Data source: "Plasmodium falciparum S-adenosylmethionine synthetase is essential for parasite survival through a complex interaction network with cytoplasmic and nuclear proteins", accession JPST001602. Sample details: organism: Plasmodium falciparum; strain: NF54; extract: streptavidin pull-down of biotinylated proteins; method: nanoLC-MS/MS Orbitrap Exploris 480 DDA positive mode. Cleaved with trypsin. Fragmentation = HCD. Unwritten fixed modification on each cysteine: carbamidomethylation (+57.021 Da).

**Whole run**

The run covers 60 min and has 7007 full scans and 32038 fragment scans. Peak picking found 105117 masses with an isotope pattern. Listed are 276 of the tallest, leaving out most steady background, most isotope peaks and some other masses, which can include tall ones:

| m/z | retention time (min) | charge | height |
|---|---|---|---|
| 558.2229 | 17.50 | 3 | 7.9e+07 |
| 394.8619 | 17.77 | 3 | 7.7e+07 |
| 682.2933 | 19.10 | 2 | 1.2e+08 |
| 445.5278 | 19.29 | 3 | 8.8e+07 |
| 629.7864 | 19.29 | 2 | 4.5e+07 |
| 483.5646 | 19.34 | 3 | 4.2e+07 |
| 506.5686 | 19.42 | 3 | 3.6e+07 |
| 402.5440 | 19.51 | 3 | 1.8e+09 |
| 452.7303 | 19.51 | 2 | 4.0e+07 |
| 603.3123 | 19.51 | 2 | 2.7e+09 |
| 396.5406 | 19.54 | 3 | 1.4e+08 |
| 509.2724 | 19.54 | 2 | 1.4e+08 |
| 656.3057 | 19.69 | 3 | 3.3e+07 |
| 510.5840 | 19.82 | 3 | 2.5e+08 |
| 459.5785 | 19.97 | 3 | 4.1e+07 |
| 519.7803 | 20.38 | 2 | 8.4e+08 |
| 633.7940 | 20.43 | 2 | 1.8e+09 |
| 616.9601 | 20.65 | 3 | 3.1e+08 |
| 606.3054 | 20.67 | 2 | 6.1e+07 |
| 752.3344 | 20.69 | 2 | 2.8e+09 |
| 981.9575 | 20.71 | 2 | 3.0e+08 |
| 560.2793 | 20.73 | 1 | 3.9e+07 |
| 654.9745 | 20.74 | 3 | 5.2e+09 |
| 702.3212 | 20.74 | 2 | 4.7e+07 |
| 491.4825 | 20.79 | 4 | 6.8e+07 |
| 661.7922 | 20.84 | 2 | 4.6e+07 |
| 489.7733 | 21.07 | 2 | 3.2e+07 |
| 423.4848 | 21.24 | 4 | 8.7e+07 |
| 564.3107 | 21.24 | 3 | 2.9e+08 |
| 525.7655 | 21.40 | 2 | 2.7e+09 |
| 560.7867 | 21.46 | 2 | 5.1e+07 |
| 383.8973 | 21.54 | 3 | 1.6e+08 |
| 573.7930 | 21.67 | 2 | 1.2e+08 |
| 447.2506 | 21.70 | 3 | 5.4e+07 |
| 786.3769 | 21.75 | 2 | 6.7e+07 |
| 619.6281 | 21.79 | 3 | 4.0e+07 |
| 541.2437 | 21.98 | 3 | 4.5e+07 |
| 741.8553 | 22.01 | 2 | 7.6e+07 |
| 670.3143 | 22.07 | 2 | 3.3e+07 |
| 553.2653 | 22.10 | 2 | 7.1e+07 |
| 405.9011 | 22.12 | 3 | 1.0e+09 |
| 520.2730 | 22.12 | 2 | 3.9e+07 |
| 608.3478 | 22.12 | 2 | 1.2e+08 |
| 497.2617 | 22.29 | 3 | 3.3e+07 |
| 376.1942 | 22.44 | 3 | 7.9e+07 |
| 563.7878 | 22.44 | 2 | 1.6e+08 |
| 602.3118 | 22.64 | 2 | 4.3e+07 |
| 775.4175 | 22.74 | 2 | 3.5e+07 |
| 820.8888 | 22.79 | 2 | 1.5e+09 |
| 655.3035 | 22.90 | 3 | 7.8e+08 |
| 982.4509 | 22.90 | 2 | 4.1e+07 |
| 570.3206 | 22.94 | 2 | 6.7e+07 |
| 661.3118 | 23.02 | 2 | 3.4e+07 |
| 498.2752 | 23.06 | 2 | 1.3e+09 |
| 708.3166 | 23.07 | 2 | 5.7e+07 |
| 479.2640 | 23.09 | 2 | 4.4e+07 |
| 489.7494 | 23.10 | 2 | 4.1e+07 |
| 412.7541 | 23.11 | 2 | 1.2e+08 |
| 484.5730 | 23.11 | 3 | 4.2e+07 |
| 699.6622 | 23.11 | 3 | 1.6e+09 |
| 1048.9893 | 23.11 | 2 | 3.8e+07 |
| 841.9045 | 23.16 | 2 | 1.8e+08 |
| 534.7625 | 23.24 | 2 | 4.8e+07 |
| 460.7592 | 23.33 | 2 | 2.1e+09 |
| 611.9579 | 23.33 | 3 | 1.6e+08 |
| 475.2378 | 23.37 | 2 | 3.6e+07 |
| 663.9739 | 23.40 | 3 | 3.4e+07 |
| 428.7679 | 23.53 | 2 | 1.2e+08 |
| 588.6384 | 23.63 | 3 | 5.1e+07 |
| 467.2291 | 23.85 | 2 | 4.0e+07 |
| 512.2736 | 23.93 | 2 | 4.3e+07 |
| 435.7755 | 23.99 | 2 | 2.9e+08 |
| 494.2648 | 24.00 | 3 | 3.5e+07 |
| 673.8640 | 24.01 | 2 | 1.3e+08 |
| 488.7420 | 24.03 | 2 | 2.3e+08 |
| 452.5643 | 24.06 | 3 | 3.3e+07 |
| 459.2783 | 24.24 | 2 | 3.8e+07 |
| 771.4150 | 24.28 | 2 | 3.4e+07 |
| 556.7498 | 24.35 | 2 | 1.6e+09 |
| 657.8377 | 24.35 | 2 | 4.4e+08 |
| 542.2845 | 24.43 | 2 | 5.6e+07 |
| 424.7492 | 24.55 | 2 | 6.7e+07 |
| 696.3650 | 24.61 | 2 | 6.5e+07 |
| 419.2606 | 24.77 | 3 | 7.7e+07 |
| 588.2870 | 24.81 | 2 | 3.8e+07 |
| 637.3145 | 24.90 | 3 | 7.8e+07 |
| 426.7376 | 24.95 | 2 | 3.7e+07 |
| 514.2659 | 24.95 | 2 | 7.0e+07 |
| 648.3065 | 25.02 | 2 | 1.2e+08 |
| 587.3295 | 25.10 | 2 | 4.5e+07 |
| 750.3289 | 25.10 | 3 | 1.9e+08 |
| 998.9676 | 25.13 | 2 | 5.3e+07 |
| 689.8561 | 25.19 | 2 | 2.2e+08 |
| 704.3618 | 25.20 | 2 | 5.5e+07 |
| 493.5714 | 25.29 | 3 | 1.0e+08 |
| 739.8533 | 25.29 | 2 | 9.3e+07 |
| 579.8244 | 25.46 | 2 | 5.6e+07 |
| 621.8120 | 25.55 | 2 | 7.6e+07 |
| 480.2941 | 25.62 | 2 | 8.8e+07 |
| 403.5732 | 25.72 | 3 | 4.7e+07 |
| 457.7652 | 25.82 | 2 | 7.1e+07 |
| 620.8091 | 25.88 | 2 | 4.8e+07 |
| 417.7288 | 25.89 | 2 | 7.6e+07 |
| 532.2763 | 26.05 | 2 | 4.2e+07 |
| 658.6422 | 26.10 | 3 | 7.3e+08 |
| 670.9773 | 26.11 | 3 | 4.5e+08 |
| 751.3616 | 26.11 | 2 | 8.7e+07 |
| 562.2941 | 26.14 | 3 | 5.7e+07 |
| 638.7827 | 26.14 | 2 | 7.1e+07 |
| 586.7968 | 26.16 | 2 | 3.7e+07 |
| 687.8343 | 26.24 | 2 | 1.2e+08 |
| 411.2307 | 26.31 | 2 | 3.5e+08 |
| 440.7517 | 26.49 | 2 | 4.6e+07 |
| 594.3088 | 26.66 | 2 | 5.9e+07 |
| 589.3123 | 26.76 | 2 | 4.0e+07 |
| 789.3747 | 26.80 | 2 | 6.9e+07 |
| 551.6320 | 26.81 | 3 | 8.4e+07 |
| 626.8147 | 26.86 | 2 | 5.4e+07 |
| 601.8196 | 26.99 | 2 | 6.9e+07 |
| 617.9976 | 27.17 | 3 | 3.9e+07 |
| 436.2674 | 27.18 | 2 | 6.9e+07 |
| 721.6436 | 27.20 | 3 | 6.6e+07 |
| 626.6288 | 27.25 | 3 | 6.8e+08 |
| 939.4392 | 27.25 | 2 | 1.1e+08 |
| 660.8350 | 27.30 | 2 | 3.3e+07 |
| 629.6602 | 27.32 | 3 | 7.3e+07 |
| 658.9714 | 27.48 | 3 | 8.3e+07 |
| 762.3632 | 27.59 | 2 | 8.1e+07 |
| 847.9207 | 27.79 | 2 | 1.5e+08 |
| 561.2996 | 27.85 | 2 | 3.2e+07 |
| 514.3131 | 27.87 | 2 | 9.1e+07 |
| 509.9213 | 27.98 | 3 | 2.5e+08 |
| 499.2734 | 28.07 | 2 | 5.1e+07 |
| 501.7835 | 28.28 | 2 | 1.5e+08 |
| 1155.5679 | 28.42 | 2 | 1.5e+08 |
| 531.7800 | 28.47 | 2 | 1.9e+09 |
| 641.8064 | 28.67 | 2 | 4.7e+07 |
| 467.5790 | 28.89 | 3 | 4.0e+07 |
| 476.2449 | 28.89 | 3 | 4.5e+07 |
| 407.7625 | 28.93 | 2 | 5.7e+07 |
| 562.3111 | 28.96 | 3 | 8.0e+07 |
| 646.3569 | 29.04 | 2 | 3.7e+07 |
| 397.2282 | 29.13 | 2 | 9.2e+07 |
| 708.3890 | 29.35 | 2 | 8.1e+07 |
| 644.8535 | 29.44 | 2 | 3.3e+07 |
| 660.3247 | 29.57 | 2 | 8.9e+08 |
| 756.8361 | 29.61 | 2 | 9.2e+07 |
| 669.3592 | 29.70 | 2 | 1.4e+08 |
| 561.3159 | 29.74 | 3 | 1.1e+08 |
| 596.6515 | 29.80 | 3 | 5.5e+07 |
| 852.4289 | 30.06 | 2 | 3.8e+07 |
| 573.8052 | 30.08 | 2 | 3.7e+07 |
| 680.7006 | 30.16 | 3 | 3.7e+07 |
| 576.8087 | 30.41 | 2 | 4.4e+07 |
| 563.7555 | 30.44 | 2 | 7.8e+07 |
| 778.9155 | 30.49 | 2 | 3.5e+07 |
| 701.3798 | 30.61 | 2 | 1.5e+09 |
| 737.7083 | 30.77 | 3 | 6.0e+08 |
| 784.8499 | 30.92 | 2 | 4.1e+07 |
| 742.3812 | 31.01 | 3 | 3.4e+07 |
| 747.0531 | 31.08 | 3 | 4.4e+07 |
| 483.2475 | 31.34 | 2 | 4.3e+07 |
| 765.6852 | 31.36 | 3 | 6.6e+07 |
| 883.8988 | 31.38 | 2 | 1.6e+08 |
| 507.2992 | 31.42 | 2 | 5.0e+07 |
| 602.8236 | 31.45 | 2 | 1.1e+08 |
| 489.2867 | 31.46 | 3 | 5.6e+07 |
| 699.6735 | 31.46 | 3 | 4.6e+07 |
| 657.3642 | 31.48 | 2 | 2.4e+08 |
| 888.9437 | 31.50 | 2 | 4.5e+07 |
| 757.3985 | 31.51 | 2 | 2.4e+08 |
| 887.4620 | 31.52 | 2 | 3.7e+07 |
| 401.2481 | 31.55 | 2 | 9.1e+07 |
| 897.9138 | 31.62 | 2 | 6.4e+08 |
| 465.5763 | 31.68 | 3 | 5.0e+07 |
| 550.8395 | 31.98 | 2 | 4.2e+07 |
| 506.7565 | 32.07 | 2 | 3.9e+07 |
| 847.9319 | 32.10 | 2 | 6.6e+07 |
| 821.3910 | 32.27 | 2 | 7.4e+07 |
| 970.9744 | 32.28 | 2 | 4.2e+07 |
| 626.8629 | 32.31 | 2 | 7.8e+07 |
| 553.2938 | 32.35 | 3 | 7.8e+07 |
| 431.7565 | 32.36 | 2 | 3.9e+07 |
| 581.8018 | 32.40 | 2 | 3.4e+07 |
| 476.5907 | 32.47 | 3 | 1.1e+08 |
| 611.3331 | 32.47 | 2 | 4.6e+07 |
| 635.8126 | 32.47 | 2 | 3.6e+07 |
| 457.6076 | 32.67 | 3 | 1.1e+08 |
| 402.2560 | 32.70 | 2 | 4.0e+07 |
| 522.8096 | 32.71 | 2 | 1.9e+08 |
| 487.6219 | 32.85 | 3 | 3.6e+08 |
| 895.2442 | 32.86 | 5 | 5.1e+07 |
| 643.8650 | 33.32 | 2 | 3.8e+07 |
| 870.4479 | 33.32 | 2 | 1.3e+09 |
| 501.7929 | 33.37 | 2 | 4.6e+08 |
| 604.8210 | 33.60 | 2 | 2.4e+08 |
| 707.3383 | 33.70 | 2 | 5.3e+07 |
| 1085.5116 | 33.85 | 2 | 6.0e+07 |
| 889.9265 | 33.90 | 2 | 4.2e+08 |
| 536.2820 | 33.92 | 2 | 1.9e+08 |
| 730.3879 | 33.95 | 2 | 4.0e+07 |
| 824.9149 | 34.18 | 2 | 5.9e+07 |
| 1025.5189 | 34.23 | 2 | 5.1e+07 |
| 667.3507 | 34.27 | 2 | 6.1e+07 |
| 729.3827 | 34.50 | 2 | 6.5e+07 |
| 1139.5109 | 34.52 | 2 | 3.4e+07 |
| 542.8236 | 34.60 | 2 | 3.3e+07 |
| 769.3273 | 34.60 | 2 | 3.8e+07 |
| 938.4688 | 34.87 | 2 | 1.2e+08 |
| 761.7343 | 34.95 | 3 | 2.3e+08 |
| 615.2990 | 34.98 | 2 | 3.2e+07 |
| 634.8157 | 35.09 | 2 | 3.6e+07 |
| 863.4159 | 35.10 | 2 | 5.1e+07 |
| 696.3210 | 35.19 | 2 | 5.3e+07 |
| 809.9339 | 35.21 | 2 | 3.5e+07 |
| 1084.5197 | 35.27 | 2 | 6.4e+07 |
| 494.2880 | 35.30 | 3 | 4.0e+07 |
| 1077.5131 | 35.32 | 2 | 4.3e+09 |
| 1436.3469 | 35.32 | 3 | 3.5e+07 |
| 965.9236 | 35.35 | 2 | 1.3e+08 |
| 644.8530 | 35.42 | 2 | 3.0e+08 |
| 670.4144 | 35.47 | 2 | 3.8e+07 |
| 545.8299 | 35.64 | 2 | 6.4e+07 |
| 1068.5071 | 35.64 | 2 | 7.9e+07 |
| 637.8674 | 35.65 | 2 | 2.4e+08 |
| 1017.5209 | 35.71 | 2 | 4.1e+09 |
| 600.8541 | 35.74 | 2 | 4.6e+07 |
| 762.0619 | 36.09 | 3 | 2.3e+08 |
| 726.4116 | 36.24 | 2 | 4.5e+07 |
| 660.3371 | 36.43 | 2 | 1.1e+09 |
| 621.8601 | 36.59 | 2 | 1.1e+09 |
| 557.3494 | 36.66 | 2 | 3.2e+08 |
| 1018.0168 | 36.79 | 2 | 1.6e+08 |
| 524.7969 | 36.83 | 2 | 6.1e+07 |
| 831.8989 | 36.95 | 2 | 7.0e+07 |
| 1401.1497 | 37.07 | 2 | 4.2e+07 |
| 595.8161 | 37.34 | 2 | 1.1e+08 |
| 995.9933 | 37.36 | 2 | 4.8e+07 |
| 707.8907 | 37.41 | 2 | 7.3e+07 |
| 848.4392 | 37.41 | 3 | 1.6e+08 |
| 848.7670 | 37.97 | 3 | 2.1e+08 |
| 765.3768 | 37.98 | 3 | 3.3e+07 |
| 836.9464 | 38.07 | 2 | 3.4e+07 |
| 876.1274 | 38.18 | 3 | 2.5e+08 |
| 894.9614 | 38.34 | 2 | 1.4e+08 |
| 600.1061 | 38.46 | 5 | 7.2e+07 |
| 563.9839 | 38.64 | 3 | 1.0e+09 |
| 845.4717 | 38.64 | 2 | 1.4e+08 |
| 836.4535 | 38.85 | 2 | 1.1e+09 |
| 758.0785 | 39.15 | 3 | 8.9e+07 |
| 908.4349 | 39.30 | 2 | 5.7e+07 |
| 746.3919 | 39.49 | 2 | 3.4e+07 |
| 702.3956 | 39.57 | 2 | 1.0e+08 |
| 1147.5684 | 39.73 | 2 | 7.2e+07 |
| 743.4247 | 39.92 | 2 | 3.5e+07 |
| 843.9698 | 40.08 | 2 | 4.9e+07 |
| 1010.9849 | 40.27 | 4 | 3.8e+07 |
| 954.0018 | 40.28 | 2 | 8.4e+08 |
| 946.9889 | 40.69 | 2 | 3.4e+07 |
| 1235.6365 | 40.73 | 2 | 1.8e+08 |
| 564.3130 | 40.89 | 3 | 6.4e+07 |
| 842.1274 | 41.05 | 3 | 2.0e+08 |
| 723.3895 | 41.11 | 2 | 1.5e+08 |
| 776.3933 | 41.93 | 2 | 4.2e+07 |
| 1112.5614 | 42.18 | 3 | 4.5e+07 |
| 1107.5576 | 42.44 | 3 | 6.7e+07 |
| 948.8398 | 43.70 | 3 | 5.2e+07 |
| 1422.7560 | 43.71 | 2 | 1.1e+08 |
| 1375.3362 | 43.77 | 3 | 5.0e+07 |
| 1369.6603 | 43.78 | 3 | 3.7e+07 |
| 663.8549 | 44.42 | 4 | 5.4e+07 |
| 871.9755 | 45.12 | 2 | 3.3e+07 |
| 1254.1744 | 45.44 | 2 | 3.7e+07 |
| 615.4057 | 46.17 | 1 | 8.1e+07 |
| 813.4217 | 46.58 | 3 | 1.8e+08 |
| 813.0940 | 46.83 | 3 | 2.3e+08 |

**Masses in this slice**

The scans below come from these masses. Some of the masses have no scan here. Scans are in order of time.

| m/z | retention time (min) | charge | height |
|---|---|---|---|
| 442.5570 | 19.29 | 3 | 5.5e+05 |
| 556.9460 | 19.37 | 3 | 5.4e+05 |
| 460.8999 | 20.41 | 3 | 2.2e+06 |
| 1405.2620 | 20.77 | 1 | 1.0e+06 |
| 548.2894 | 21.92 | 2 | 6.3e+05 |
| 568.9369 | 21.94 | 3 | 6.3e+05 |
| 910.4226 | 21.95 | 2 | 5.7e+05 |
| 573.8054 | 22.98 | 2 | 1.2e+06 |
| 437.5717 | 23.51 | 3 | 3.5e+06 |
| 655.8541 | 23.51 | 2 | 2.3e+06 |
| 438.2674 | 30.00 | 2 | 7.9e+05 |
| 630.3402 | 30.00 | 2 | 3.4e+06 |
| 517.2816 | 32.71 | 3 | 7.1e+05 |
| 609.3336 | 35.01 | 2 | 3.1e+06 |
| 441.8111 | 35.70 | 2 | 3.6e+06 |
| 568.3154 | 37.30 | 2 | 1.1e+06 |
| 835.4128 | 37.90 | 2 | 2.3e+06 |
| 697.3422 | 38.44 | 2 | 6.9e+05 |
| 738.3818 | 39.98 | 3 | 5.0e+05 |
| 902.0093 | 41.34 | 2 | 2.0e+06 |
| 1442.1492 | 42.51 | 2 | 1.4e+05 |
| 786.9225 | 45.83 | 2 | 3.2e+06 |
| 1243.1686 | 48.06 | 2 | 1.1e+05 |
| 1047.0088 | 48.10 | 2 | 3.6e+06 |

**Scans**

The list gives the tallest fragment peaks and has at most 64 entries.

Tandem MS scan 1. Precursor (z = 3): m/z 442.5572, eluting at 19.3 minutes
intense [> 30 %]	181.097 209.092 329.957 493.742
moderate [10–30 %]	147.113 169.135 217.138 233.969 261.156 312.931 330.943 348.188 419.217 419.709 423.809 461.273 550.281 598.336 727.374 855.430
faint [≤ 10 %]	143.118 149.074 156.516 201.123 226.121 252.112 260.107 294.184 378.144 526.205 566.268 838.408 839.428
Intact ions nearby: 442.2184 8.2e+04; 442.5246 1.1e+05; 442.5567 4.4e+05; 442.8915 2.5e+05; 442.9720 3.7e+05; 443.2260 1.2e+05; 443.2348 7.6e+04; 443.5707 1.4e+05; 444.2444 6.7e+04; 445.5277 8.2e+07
ID: EPLMQEHLSNK [0.99]
Peak identities: y1 (147.113), internal-LS (201.123), b2-H2O (209.092), internal-MQ (260.107), y2 (261.156), y3 (348.188), y7-H2O^2 (419.217), y7-NH3^2 (419.709), y4 (461.273), y8^2 (493.742), internal-MQEH (526.205), y9^2 (550.281), y5 (598.336), y6 (727.374), y7-NH3 (838.408), y7 (855.430)

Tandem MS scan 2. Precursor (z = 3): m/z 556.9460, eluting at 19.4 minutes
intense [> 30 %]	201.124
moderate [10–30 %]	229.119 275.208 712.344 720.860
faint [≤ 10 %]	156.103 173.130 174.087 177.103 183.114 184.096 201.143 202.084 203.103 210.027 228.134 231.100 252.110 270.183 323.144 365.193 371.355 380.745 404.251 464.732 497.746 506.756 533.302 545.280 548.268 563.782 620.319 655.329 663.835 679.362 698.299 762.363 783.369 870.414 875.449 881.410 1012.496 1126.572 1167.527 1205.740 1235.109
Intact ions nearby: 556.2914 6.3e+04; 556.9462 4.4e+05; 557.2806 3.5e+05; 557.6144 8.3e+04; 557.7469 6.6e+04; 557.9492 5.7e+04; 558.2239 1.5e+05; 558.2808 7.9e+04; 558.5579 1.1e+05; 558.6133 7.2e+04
ID: DLNSLNHINDEEKK [0.99]
Peak identities: internal-NS-CO (174.087), a2 (201.124), internal-NS (202.084), internal-LN (228.134), b2 (229.119), internal-NH (252.110), y2 (275.208), internal-LNH (365.193), y3 (404.251), y8-H2O^2 (497.746), y8^2 (506.756), y4 (533.302), y9^2 (563.782), y10^2 (620.319), y11-NH3^2 (655.329), y11^2 (663.835), y12-NH3^2 (712.344), y12^2 (720.860), y6 (762.363), y7 (875.449), y8 (1012.496)

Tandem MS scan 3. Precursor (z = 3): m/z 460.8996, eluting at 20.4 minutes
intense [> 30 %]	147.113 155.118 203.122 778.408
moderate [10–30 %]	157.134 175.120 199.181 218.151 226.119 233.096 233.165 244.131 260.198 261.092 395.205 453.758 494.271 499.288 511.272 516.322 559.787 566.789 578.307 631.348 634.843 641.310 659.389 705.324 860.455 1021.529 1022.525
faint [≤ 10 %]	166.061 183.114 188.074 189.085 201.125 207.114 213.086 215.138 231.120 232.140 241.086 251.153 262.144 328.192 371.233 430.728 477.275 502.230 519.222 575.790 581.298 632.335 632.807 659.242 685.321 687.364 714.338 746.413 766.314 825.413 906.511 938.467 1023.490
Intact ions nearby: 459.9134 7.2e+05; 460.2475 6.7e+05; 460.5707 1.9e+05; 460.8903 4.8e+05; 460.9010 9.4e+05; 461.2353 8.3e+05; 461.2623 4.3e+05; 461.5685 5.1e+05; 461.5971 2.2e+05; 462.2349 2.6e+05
ID: VMEDKFDQQIK [0.99]
Peak identities: y1 (147.113), a2 (203.122), b2 (231.120), internal-ME-CO (233.096), internal-DK (244.131), y2 (260.198), internal-ME (261.092), y3-NH3 (371.233), y7^2 (453.758), y4-NH3 (499.288), y8^2 (511.272), y4 (516.322), internal-FDQQ (519.222), y9-H2O^2 (566.789), y9^2 (575.790), y5 (631.348), y10-NH3^2 (632.807), y10^2 (641.310), y6 (778.408), y7 (906.511), y8 (1021.529), y8 M+1 (1022.525)

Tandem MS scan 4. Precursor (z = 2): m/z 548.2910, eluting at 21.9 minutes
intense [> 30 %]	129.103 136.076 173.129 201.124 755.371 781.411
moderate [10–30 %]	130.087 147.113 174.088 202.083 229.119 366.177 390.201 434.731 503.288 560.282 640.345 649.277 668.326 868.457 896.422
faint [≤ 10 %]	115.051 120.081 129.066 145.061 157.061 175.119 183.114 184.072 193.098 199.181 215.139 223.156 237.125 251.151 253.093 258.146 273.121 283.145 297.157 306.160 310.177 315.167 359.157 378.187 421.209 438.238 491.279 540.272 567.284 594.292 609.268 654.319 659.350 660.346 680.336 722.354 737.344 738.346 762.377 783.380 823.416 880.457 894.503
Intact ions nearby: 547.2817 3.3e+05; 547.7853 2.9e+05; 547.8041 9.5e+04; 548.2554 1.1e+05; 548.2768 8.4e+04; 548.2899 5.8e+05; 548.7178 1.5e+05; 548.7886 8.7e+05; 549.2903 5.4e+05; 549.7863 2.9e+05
ID: NSILTEQYK [0.99]
Peak identities: y1-H2O (129.103), y1-NH3 (130.087), imm Y (136.076), y1 (147.113), a2 (174.088), b2-H2O (184.072), b2 (202.083), b3-H2O (297.157), y2 (310.177), b3 (315.167), internal-TEQ (359.157), y3-NH3 (421.209), y3 (438.238), y4 (567.284), y5 (668.326), y6 (781.411), y7 (894.503)

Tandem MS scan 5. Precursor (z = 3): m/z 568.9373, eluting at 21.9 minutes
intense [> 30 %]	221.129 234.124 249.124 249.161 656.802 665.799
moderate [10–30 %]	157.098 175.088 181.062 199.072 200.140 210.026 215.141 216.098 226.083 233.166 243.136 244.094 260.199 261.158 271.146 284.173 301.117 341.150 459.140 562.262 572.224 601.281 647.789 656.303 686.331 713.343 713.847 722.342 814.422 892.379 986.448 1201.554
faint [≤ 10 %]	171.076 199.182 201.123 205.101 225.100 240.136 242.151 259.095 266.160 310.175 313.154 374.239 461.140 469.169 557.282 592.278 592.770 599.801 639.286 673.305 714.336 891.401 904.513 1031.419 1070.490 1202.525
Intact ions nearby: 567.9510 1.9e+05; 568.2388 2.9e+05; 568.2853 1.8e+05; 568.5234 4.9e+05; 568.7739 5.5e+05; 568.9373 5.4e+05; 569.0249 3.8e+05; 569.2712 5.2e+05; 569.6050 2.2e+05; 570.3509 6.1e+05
ID: NFIEEEEKECLHK [0.99]
Peak identities: a2 (234.124), y2-H2O (266.160), y2 (284.173), y4 (557.282), y9-H2O^2 (592.278), y9-NH3^2 (592.770), y9^2 (601.281), y10-H2O^2 (656.802), y10^2 (665.799), y5 (686.331), y11-H2O^2 (713.343), y11-H2O^2 M+1 (713.847), y11^2 (722.342), y6 (814.422), y9 (1201.554)

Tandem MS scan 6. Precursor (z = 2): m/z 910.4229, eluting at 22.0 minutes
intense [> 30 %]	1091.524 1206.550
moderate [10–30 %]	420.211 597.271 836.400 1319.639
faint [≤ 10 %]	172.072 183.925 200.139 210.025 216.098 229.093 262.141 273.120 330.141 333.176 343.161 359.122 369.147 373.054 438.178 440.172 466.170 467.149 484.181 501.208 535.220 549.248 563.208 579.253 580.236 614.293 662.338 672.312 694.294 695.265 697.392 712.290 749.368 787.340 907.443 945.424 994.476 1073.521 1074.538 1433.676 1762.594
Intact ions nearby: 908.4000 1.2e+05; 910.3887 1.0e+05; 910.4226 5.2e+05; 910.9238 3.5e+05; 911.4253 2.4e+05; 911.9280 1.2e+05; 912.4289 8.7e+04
ID: GNTNNLDPSASSLESADK [0.99]
Peak identities: b2 (172.072), internal-NT (216.098), internal-NN (229.093), y2 (262.141), b3 (273.120), internal-NTN (330.141), y3 (333.176), internal-NLD (343.161), b4-H2O (369.147), y4 (420.211), b5-NH3 (484.181), b5 (501.208), y5 (549.248), b6-NH3 (597.271), b6 (614.293), y6 (662.338), b7-NH3 (712.290), y7 (749.368), y8 (836.400), y9 (907.443), y10 (994.476), y11-H2O (1073.521), y11 (1091.524), y12 (1206.550), y13 (1319.639), y14 (1433.676)

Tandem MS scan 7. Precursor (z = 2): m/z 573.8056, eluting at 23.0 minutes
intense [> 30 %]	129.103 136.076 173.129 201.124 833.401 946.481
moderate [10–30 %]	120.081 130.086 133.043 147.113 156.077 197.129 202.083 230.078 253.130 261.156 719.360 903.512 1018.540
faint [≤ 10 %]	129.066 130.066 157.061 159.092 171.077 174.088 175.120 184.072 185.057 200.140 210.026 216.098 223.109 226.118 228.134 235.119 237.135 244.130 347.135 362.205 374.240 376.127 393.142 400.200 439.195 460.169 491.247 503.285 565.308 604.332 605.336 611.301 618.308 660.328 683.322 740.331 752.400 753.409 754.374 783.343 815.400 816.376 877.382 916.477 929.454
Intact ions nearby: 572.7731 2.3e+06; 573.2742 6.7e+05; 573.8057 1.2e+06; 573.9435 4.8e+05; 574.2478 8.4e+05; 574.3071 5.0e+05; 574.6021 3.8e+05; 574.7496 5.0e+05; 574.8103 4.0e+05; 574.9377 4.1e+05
ID: SIINTDEINK [0.99]
Peak identities: y1-H2O (129.103), y1-NH3 (130.086), y1 (147.113), a2 (173.129), internal-IN-CO (200.140), b2 (201.124), internal-NT (216.098), internal-IN (228.134), y2-NH3 (244.130), y2 (261.156), y3 (374.240), internal-NTDE (460.169), y4 (503.285), y5 (618.308), y6 (719.360), y7-H2O (815.400), y7-NH3 (816.376), y7 (833.401), y8-NH3 (929.454), y8 (946.481)
Apparently also in the isolation window: NDYFIETNK [z=2] - b2 (230.078), y3 (362.205), b3 (393.142), y4 (491.247), y5 (604.332)

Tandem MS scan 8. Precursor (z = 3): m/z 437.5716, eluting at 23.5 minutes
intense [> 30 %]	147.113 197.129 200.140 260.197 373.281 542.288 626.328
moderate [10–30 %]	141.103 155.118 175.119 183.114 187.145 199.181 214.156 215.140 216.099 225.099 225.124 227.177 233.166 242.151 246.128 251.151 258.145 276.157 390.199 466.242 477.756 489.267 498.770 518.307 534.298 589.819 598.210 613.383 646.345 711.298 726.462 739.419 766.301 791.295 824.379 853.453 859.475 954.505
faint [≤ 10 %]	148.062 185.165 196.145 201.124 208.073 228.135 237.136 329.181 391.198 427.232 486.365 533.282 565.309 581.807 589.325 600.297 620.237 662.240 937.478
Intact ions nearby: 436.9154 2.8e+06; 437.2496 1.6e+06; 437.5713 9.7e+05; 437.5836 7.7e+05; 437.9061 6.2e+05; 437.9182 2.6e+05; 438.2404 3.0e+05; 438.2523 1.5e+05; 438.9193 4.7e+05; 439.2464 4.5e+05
ID: NISHEDEIILK [0.99]
Peak identities: y1 (147.113), y3^2 (187.145), a2 (200.140), b2 (228.135), y2 (260.197), y3 (373.281), y4 (486.365), y8^2 (498.770), y9-H2O^2 (533.282), y9^2 (542.288), y10-H2O^2 (589.819), y7 (859.475)
Apparently also in the isolation window: IQLTNIHVNEK [z=3] - b2 (242.151), y2 (276.157), y3 (390.199), y4 (489.267), y5 (626.328), y7 (853.453), y8 (954.505)

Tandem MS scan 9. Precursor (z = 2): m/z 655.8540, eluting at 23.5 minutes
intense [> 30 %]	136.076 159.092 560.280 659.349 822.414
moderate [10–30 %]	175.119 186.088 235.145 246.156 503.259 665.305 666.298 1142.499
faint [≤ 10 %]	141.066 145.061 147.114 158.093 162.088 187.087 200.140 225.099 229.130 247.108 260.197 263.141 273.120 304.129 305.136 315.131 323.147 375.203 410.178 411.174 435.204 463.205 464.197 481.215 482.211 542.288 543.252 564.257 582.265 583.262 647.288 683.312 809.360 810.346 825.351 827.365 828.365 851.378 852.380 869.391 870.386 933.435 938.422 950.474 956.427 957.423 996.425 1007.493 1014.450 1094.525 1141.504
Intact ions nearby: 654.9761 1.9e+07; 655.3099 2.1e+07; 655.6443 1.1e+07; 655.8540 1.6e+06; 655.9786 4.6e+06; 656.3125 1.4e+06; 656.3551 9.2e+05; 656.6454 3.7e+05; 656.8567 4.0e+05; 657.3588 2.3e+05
Same neutral mass as scan 8, at another charge and at about the same time. Shared peaks include that scan's y1, y2 and y9^2.
ID: NISHEDEIILK [0.80]
Peak identities: y1 (147.114), a2 (200.140), y2 (260.197), b4-NH3 (435.204), y9^2 (542.288), b8 (938.422)
Apparently also in the isolation window: NAHSATTWSGQYVGGAEAR [z=3] - y1 (175.119), b2 (186.088), y2 (246.156), b3 (323.147), b4 (410.178), b5 (481.215), y5 (503.259), y6 (560.280), b6 (582.265), y7 (659.349), b7 (683.312), y8 (822.414), b8 (869.391), y9 (950.474), b9 (956.427), y10 (1007.493), y11 (1094.525), b11 (1141.504)

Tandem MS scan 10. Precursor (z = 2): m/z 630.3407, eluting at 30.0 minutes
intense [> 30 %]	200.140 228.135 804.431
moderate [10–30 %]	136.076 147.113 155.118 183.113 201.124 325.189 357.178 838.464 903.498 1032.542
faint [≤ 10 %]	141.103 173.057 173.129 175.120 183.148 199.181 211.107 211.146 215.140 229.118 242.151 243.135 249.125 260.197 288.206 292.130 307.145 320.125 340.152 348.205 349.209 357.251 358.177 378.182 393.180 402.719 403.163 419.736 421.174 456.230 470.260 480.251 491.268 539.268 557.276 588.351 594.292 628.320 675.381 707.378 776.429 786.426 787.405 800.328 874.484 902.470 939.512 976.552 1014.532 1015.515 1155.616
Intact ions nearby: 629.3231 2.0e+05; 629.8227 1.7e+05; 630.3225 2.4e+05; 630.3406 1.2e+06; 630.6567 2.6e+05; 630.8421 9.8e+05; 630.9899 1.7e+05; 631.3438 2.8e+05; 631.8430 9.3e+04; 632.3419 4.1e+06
ID: NIEVPLNMTTK [0.99]
Peak identities: y1 (147.113), internal-PL-CO (183.148), a2 (200.140), internal-EV-CO (201.124), b2-NH3 (211.107), internal-PL (211.146), internal-IE-CO (215.140), b2 (228.135), internal-EV (229.118), internal-IE (243.135), internal-PLN (325.189), b3-NH3 (340.152), y3 (349.209), b3 (357.178), y7^2 (402.719), internal-PLNM (456.230), y4 (480.251), internal-PLNMT (557.276), y5 (594.292), y6 (707.378), y7-H2O (786.426), y7-NH3 (787.405), y7 (804.431), y8 (903.498), y9-H2O (1014.532), y9-NH3 (1015.515), y9 (1032.542)
Apparently also in the isolation window: EGHTPYDISLTSSNVLR [z=3] - y1 (175.120), y2 (288.206), y5 (588.351), y6 (675.381), y7 (776.429), b7 (800.328)

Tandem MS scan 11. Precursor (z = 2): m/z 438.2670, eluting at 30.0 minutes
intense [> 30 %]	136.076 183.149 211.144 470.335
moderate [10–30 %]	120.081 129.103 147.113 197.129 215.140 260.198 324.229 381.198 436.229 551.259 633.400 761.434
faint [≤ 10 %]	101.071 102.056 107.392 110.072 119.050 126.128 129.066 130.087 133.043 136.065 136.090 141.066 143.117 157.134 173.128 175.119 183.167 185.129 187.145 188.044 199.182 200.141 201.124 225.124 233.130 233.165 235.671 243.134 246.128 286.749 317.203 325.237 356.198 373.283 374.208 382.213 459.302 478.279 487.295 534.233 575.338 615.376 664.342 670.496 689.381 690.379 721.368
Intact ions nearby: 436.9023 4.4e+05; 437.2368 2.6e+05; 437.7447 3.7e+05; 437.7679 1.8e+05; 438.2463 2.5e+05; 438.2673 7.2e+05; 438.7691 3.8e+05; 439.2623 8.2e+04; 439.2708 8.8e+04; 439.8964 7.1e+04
ID: ELYPLIK [0.98]
Peak identities: a1 (102.056), y1-H2O (129.103), y1-NH3 (130.087), imm Y (136.076), y1 (147.113), internal-PL-CO (183.149), internal-PL (211.144), a2 (215.140), b2-H2O (225.124), y4^2 (235.671), b2 (243.134), y2 (260.198), y5^2 (317.203), internal-PLI (324.229), y3 (373.283), internal-LYP (374.208), y4 (470.335), internal-LYPL (487.295), y5 (633.400)

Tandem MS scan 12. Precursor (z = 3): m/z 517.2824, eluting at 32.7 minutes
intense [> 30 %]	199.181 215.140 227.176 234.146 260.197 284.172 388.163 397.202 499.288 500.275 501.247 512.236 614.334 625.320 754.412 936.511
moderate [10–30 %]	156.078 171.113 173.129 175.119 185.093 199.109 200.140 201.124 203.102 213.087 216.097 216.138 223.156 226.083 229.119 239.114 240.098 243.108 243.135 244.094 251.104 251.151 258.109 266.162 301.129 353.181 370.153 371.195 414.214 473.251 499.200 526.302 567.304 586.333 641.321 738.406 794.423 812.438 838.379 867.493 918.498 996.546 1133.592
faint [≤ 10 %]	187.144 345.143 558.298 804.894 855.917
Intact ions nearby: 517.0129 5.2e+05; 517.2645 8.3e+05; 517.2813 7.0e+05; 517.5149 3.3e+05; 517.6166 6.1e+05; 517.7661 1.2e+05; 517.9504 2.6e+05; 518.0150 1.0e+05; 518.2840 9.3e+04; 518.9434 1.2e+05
ID: LSYHIPTIIDYSK [0.99]
Peak identities: a2 (173.129), y3^2 (199.109), b2 (201.124), y2-H2O (216.138), y2 (234.146), internal-SYH-H2O (370.153), internal-SYH (388.163), internal-YHI (414.214), a4 (473.251), b4 (501.247), y4 (512.236), a5 (586.333), b5 (614.334), y5 (625.320), y6 (738.406), b7-H2O (794.423), b7 (812.438), y8-H2O (918.498), y8 (936.511)
Apparently also in the isolation window: ILETNEMTHEILDEIHK [z=4] - b2 (227.176), y2 (284.172), y4 (526.302), y6 (754.412), y7 (867.493), y8 (996.546), y9 (1133.592)

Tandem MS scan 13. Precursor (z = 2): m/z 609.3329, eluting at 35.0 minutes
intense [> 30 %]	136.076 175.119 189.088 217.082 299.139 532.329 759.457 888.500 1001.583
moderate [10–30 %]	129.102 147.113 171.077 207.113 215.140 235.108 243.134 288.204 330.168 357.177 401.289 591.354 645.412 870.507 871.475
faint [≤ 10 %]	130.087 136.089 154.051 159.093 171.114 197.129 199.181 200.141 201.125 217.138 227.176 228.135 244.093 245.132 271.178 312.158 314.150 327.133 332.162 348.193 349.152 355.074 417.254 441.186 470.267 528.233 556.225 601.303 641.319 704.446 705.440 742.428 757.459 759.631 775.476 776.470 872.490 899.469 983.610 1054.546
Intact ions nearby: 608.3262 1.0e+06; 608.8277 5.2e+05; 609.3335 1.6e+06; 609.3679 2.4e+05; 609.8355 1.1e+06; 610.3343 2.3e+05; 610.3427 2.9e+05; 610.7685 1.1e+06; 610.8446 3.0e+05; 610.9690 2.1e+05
ID: SELENIMLIR [0.99]
Peak identities: y1 (175.119), a2 (189.088), internal-LI-CO (199.181), internal-NI-CO (200.141), internal-EL-CO (215.140), b2 (217.082), internal-IM-CO (217.138), internal-LI (227.176), internal-NI (228.135), internal-EL (243.134), internal-EN (244.093), internal-IM (245.132), y2-NH3 (271.178), y2 (288.204), b3-H2O (312.158), b3 (330.168), internal-LEN (357.177), y3 (401.289), y4 (532.329), b5-NH3 (556.225), y5 (645.412), y6-NH3 (742.428), y6 (759.457), y7-NH3 (871.475), y7 (888.500), y8 (1001.583)

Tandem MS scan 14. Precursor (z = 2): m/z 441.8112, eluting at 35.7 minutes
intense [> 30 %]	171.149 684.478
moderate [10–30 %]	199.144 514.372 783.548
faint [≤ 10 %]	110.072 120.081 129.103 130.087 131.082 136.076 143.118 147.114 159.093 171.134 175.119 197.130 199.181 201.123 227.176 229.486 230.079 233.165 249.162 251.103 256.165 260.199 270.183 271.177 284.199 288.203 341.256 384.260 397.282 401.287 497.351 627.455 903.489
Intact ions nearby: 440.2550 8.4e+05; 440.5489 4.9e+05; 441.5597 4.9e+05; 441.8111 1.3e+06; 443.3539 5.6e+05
ID: VVGLILIR [0.99]
Peak identities: a2 (171.149), y1 (175.119), b2 (199.144), internal-LI-CO (199.181), internal-LI (227.176), b3 (256.165), internal-VGL (270.183), y2-NH3 (271.177), internal-GLI (284.199), y2 (288.203), y3-NH3 (384.260), internal-GLIL (397.282), y3 (401.287), y4 (514.372), y5 (627.455), y6 (684.478), y7 (783.548)

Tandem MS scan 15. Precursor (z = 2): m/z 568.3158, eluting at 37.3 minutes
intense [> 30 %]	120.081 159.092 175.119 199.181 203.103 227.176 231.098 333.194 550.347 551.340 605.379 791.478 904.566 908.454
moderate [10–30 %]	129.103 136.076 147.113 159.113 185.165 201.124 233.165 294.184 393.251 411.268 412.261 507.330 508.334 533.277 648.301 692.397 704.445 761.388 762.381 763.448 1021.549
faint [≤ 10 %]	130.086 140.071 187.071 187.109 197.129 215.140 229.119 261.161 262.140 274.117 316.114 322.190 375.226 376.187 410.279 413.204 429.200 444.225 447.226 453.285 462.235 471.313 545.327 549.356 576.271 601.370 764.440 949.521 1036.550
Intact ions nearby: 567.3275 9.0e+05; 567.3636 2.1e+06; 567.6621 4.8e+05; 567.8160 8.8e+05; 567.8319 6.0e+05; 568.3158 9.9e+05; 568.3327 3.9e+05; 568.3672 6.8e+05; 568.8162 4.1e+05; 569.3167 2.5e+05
ID: VSWAFGLIDK [0.99]
Peak identities: imm F (120.081), y1-H2O (129.103), y1-NH3 (130.086), y1 (147.113), imm W (159.092), a2 (159.113), b2 (187.109), y2 (262.140), y3 (375.226), b4 (444.225), y5 (545.327), y6 (692.397), b7 (761.388), y7 (763.448), y8 (949.521), y9 (1036.550)
Apparently also in the isolation window: ILFIDAEWK [z=2] - b2 (227.176), y2 (333.194), y3 (462.235), y4 (533.277), y5 (648.301), y7 (908.454)

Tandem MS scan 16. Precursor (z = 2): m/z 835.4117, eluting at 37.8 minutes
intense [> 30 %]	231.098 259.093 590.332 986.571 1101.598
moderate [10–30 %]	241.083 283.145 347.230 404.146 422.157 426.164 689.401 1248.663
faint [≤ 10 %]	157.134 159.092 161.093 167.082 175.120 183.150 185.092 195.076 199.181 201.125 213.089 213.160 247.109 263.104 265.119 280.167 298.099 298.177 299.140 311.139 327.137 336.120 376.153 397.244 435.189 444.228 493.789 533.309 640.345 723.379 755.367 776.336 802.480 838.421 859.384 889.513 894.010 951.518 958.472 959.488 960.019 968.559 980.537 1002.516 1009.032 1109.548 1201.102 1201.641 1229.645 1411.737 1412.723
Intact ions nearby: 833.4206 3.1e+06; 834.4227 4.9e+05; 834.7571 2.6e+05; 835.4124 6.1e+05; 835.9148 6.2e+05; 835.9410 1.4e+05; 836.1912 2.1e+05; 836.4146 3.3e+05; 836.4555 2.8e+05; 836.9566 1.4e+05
ID: EEYFDPSIVGWTVK [0.99]
Peak identities: imm W (159.092), internal-PS-H2O (167.082), internal-PS (185.092), internal-SI (201.125), internal-DP (213.089), internal-IV (213.160), a2 (231.098), b2-H2O (241.083), b2 (259.093), internal-FD (263.104), internal-PSI-H2O (280.167), internal-YF-CO (283.145), internal-PSI (298.177), internal-YF (311.139), y3 (347.230), internal-PSIV (397.244), b3-H2O (404.146), b3 (422.157), internal-YFD (426.164), internal-VGWT (444.228), y9^2 (493.789), y4 (533.309), y5 (590.332), internal-PSIVGW (640.345), y6 (689.401), y7 (802.480), y8 (889.513), y9-H2O (968.559), y9 (986.571), y10 (1101.598), y11 (1248.663), y12 (1411.737)

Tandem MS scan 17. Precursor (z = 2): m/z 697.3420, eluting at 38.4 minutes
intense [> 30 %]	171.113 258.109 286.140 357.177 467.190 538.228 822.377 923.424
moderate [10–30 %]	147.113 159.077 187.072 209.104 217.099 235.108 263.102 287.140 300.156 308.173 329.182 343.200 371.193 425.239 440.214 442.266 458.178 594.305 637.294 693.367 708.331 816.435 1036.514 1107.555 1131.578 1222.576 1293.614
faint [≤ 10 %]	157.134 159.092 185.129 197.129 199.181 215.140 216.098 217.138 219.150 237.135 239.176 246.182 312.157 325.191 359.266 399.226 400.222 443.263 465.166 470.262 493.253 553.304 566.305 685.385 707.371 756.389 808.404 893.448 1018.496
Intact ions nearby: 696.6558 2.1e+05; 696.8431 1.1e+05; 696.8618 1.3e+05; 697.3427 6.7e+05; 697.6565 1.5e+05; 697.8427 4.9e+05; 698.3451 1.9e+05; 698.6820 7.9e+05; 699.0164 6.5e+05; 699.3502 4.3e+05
ID: FDSDIMYYIVK [0.90]
Peak identities: y1 (147.113), a2 (235.108), y2 (246.182), b2 (263.102), y5^2 (343.200), y3 (359.266), b4 (465.166), y6 (816.435), y9 (1131.578)

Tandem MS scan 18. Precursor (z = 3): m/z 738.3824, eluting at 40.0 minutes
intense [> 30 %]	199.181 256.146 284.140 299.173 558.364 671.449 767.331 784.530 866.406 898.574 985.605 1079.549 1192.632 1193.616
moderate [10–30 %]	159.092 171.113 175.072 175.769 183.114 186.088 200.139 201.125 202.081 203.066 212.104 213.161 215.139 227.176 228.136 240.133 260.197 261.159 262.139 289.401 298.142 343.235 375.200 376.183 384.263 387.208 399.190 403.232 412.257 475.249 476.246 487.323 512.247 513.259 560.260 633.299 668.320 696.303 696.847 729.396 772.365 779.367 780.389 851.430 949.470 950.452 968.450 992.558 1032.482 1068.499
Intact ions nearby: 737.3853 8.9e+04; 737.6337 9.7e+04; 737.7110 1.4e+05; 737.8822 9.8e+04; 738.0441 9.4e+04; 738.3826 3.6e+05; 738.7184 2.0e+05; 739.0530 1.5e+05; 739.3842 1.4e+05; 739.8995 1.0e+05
ID: DSLENHAVTTCSNLLANLLK [0.99]
Peak identities: a2 (175.072), b2 (203.066), y2 (260.197), b3-H2O (298.142), internal-LAN (299.173), internal-NLLA (412.257), y4 (487.323), y5 (558.364), y6 (671.449), b6 (696.303), b7 (767.331), y7 (784.530), b8 (866.406), y8 (898.574), b18-H2O^2 (968.450), y9 (985.605), b10 (1068.499)

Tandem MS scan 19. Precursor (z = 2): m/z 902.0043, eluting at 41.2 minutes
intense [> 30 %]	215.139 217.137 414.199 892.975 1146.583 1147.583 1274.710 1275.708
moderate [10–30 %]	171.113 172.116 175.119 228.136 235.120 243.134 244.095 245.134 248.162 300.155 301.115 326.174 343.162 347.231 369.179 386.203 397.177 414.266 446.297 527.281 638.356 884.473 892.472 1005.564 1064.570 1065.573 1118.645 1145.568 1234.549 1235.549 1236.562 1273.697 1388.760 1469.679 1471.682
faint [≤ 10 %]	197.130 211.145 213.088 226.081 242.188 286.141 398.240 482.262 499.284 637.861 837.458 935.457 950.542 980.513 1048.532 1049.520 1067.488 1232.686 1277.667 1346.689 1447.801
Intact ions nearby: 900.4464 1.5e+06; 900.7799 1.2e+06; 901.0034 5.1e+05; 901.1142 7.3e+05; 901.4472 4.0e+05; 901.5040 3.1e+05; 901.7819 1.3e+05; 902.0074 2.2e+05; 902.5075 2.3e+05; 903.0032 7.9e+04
ID: ELLTNNIDMSLLVVTK [0.90]
Peak identities: a2 (215.139), b2 (243.134), y2 (248.162), y3 (347.231), y4 (446.297), y9 (1005.564), y10 (1118.645), y11 (1232.686), y13 (1447.801)

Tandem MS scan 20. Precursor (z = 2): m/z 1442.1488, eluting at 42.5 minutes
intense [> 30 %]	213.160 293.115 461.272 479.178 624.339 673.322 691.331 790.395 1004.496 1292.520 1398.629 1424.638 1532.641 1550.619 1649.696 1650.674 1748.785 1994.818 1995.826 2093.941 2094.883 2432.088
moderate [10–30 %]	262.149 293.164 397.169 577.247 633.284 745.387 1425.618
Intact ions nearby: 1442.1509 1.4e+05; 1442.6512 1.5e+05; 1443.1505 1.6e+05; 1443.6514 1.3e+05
ID: no reliable match

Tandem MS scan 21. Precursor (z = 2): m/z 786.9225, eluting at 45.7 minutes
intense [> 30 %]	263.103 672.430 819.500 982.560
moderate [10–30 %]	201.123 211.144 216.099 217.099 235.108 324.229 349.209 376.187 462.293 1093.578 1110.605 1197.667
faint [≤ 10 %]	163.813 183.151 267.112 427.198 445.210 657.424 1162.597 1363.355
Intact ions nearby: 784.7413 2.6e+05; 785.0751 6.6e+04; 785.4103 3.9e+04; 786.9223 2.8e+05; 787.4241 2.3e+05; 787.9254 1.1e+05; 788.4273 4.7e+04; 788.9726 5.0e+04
ID: FDLSQYFPLLTTK [0.99]
Peak identities: internal-PL-CO (183.151), internal-LS (201.123), internal-PL (211.144), internal-SQ (216.099), a2 (235.108), b2 (263.103), internal-PLL (324.229), y3 (349.209), b3 (376.187), b4-H2O (445.210), y4 (462.293), y6 (672.430), y7 (819.500), y8 (982.560), y10 (1197.667)

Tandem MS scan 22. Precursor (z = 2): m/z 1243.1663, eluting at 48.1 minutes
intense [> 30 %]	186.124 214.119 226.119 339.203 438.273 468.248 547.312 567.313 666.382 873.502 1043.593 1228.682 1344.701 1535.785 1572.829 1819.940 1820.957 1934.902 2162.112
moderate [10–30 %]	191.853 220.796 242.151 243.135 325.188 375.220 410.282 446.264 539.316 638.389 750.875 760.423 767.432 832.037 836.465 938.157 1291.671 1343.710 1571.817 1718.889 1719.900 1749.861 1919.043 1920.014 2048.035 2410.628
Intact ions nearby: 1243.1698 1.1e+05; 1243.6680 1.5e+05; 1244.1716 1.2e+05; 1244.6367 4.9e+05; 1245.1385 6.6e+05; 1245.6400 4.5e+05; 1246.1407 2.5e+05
ID: VPQIEVTFDIDANGILNVTAVEK [0.99]
Peak identities: internal-NV-CO (186.124), internal-NV (214.119), internal-PQ (226.119), internal-QI (242.151), internal-IE (243.135), b3 (325.188), internal-PQI (339.203), y3 (375.220), b4 (438.273), y4 (446.264), internal-PQIE (468.248), a5 (539.316), y5 (547.312), b5 (567.313), a6 (638.389), b6 (666.382), y7 (760.423), b7 (767.432), y8 (873.502), y10 (1043.593), y12 (1228.682), y13 (1343.710), y15 (1571.817), y15 M+1 (1572.829), y16 (1718.889), y16 M+1 (1719.900), y17 (1819.940), y17 M+1 (1820.957), y18 (1919.043), y19 (2048.035)

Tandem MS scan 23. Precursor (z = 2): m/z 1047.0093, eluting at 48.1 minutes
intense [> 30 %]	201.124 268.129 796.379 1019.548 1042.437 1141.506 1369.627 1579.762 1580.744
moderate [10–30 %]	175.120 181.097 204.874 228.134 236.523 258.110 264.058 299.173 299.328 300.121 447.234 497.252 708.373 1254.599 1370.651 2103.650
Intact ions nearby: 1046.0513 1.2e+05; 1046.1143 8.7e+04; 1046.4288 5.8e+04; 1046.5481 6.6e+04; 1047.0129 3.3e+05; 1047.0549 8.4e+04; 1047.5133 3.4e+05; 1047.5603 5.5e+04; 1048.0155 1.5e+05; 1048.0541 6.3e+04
ID: DLPTSPIDLVMDWYSANR [0.90]
Peak identities: y1 (175.120), a2 (201.124), y4 (447.234), y6 (796.379), y8 (1042.437), y9 (1141.506), y10 (1254.599), y11 (1369.627), y13 (1579.762)

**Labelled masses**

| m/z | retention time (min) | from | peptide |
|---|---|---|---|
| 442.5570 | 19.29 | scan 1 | EPLMQEHLSNK |
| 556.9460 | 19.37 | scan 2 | DLNSLNHINDEEKK |
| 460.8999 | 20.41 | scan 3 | VMEDKFDQQIK |
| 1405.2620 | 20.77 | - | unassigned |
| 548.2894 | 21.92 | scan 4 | NSILTEQYK |
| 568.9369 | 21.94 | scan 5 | NFIEEEEKECLHK |
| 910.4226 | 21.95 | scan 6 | GNTNNLDPSASSLESADK |
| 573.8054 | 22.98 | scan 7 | SIINTDEINK |
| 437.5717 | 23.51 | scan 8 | NISHEDEIILK |
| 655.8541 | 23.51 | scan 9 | NISHEDEIILK (uncertain) |
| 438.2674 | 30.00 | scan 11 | ELYPLIK |
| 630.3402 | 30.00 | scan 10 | NIEVPLNMTTK |
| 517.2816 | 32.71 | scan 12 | LSYHIPTIIDYSK |
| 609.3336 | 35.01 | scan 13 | SELENIMLIR |
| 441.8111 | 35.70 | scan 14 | VVGLILIR |
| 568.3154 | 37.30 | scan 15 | VSWAFGLIDK |
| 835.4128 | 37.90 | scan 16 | EEYFDPSIVGWTVK |
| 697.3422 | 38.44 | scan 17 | FDSDIMYYIVK |
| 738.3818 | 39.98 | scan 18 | DSLENHAVTTCSNLLANLLK |
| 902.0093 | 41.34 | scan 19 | ELLTNNIDMSLLVVTK |
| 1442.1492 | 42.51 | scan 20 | unassigned |
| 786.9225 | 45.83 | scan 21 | FDLSQYFPLLTTK |
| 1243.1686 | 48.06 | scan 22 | VPQIEVTFDIDANGILNVTAVEK |
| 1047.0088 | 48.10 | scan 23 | DLPTSPIDLVMDWYSANR |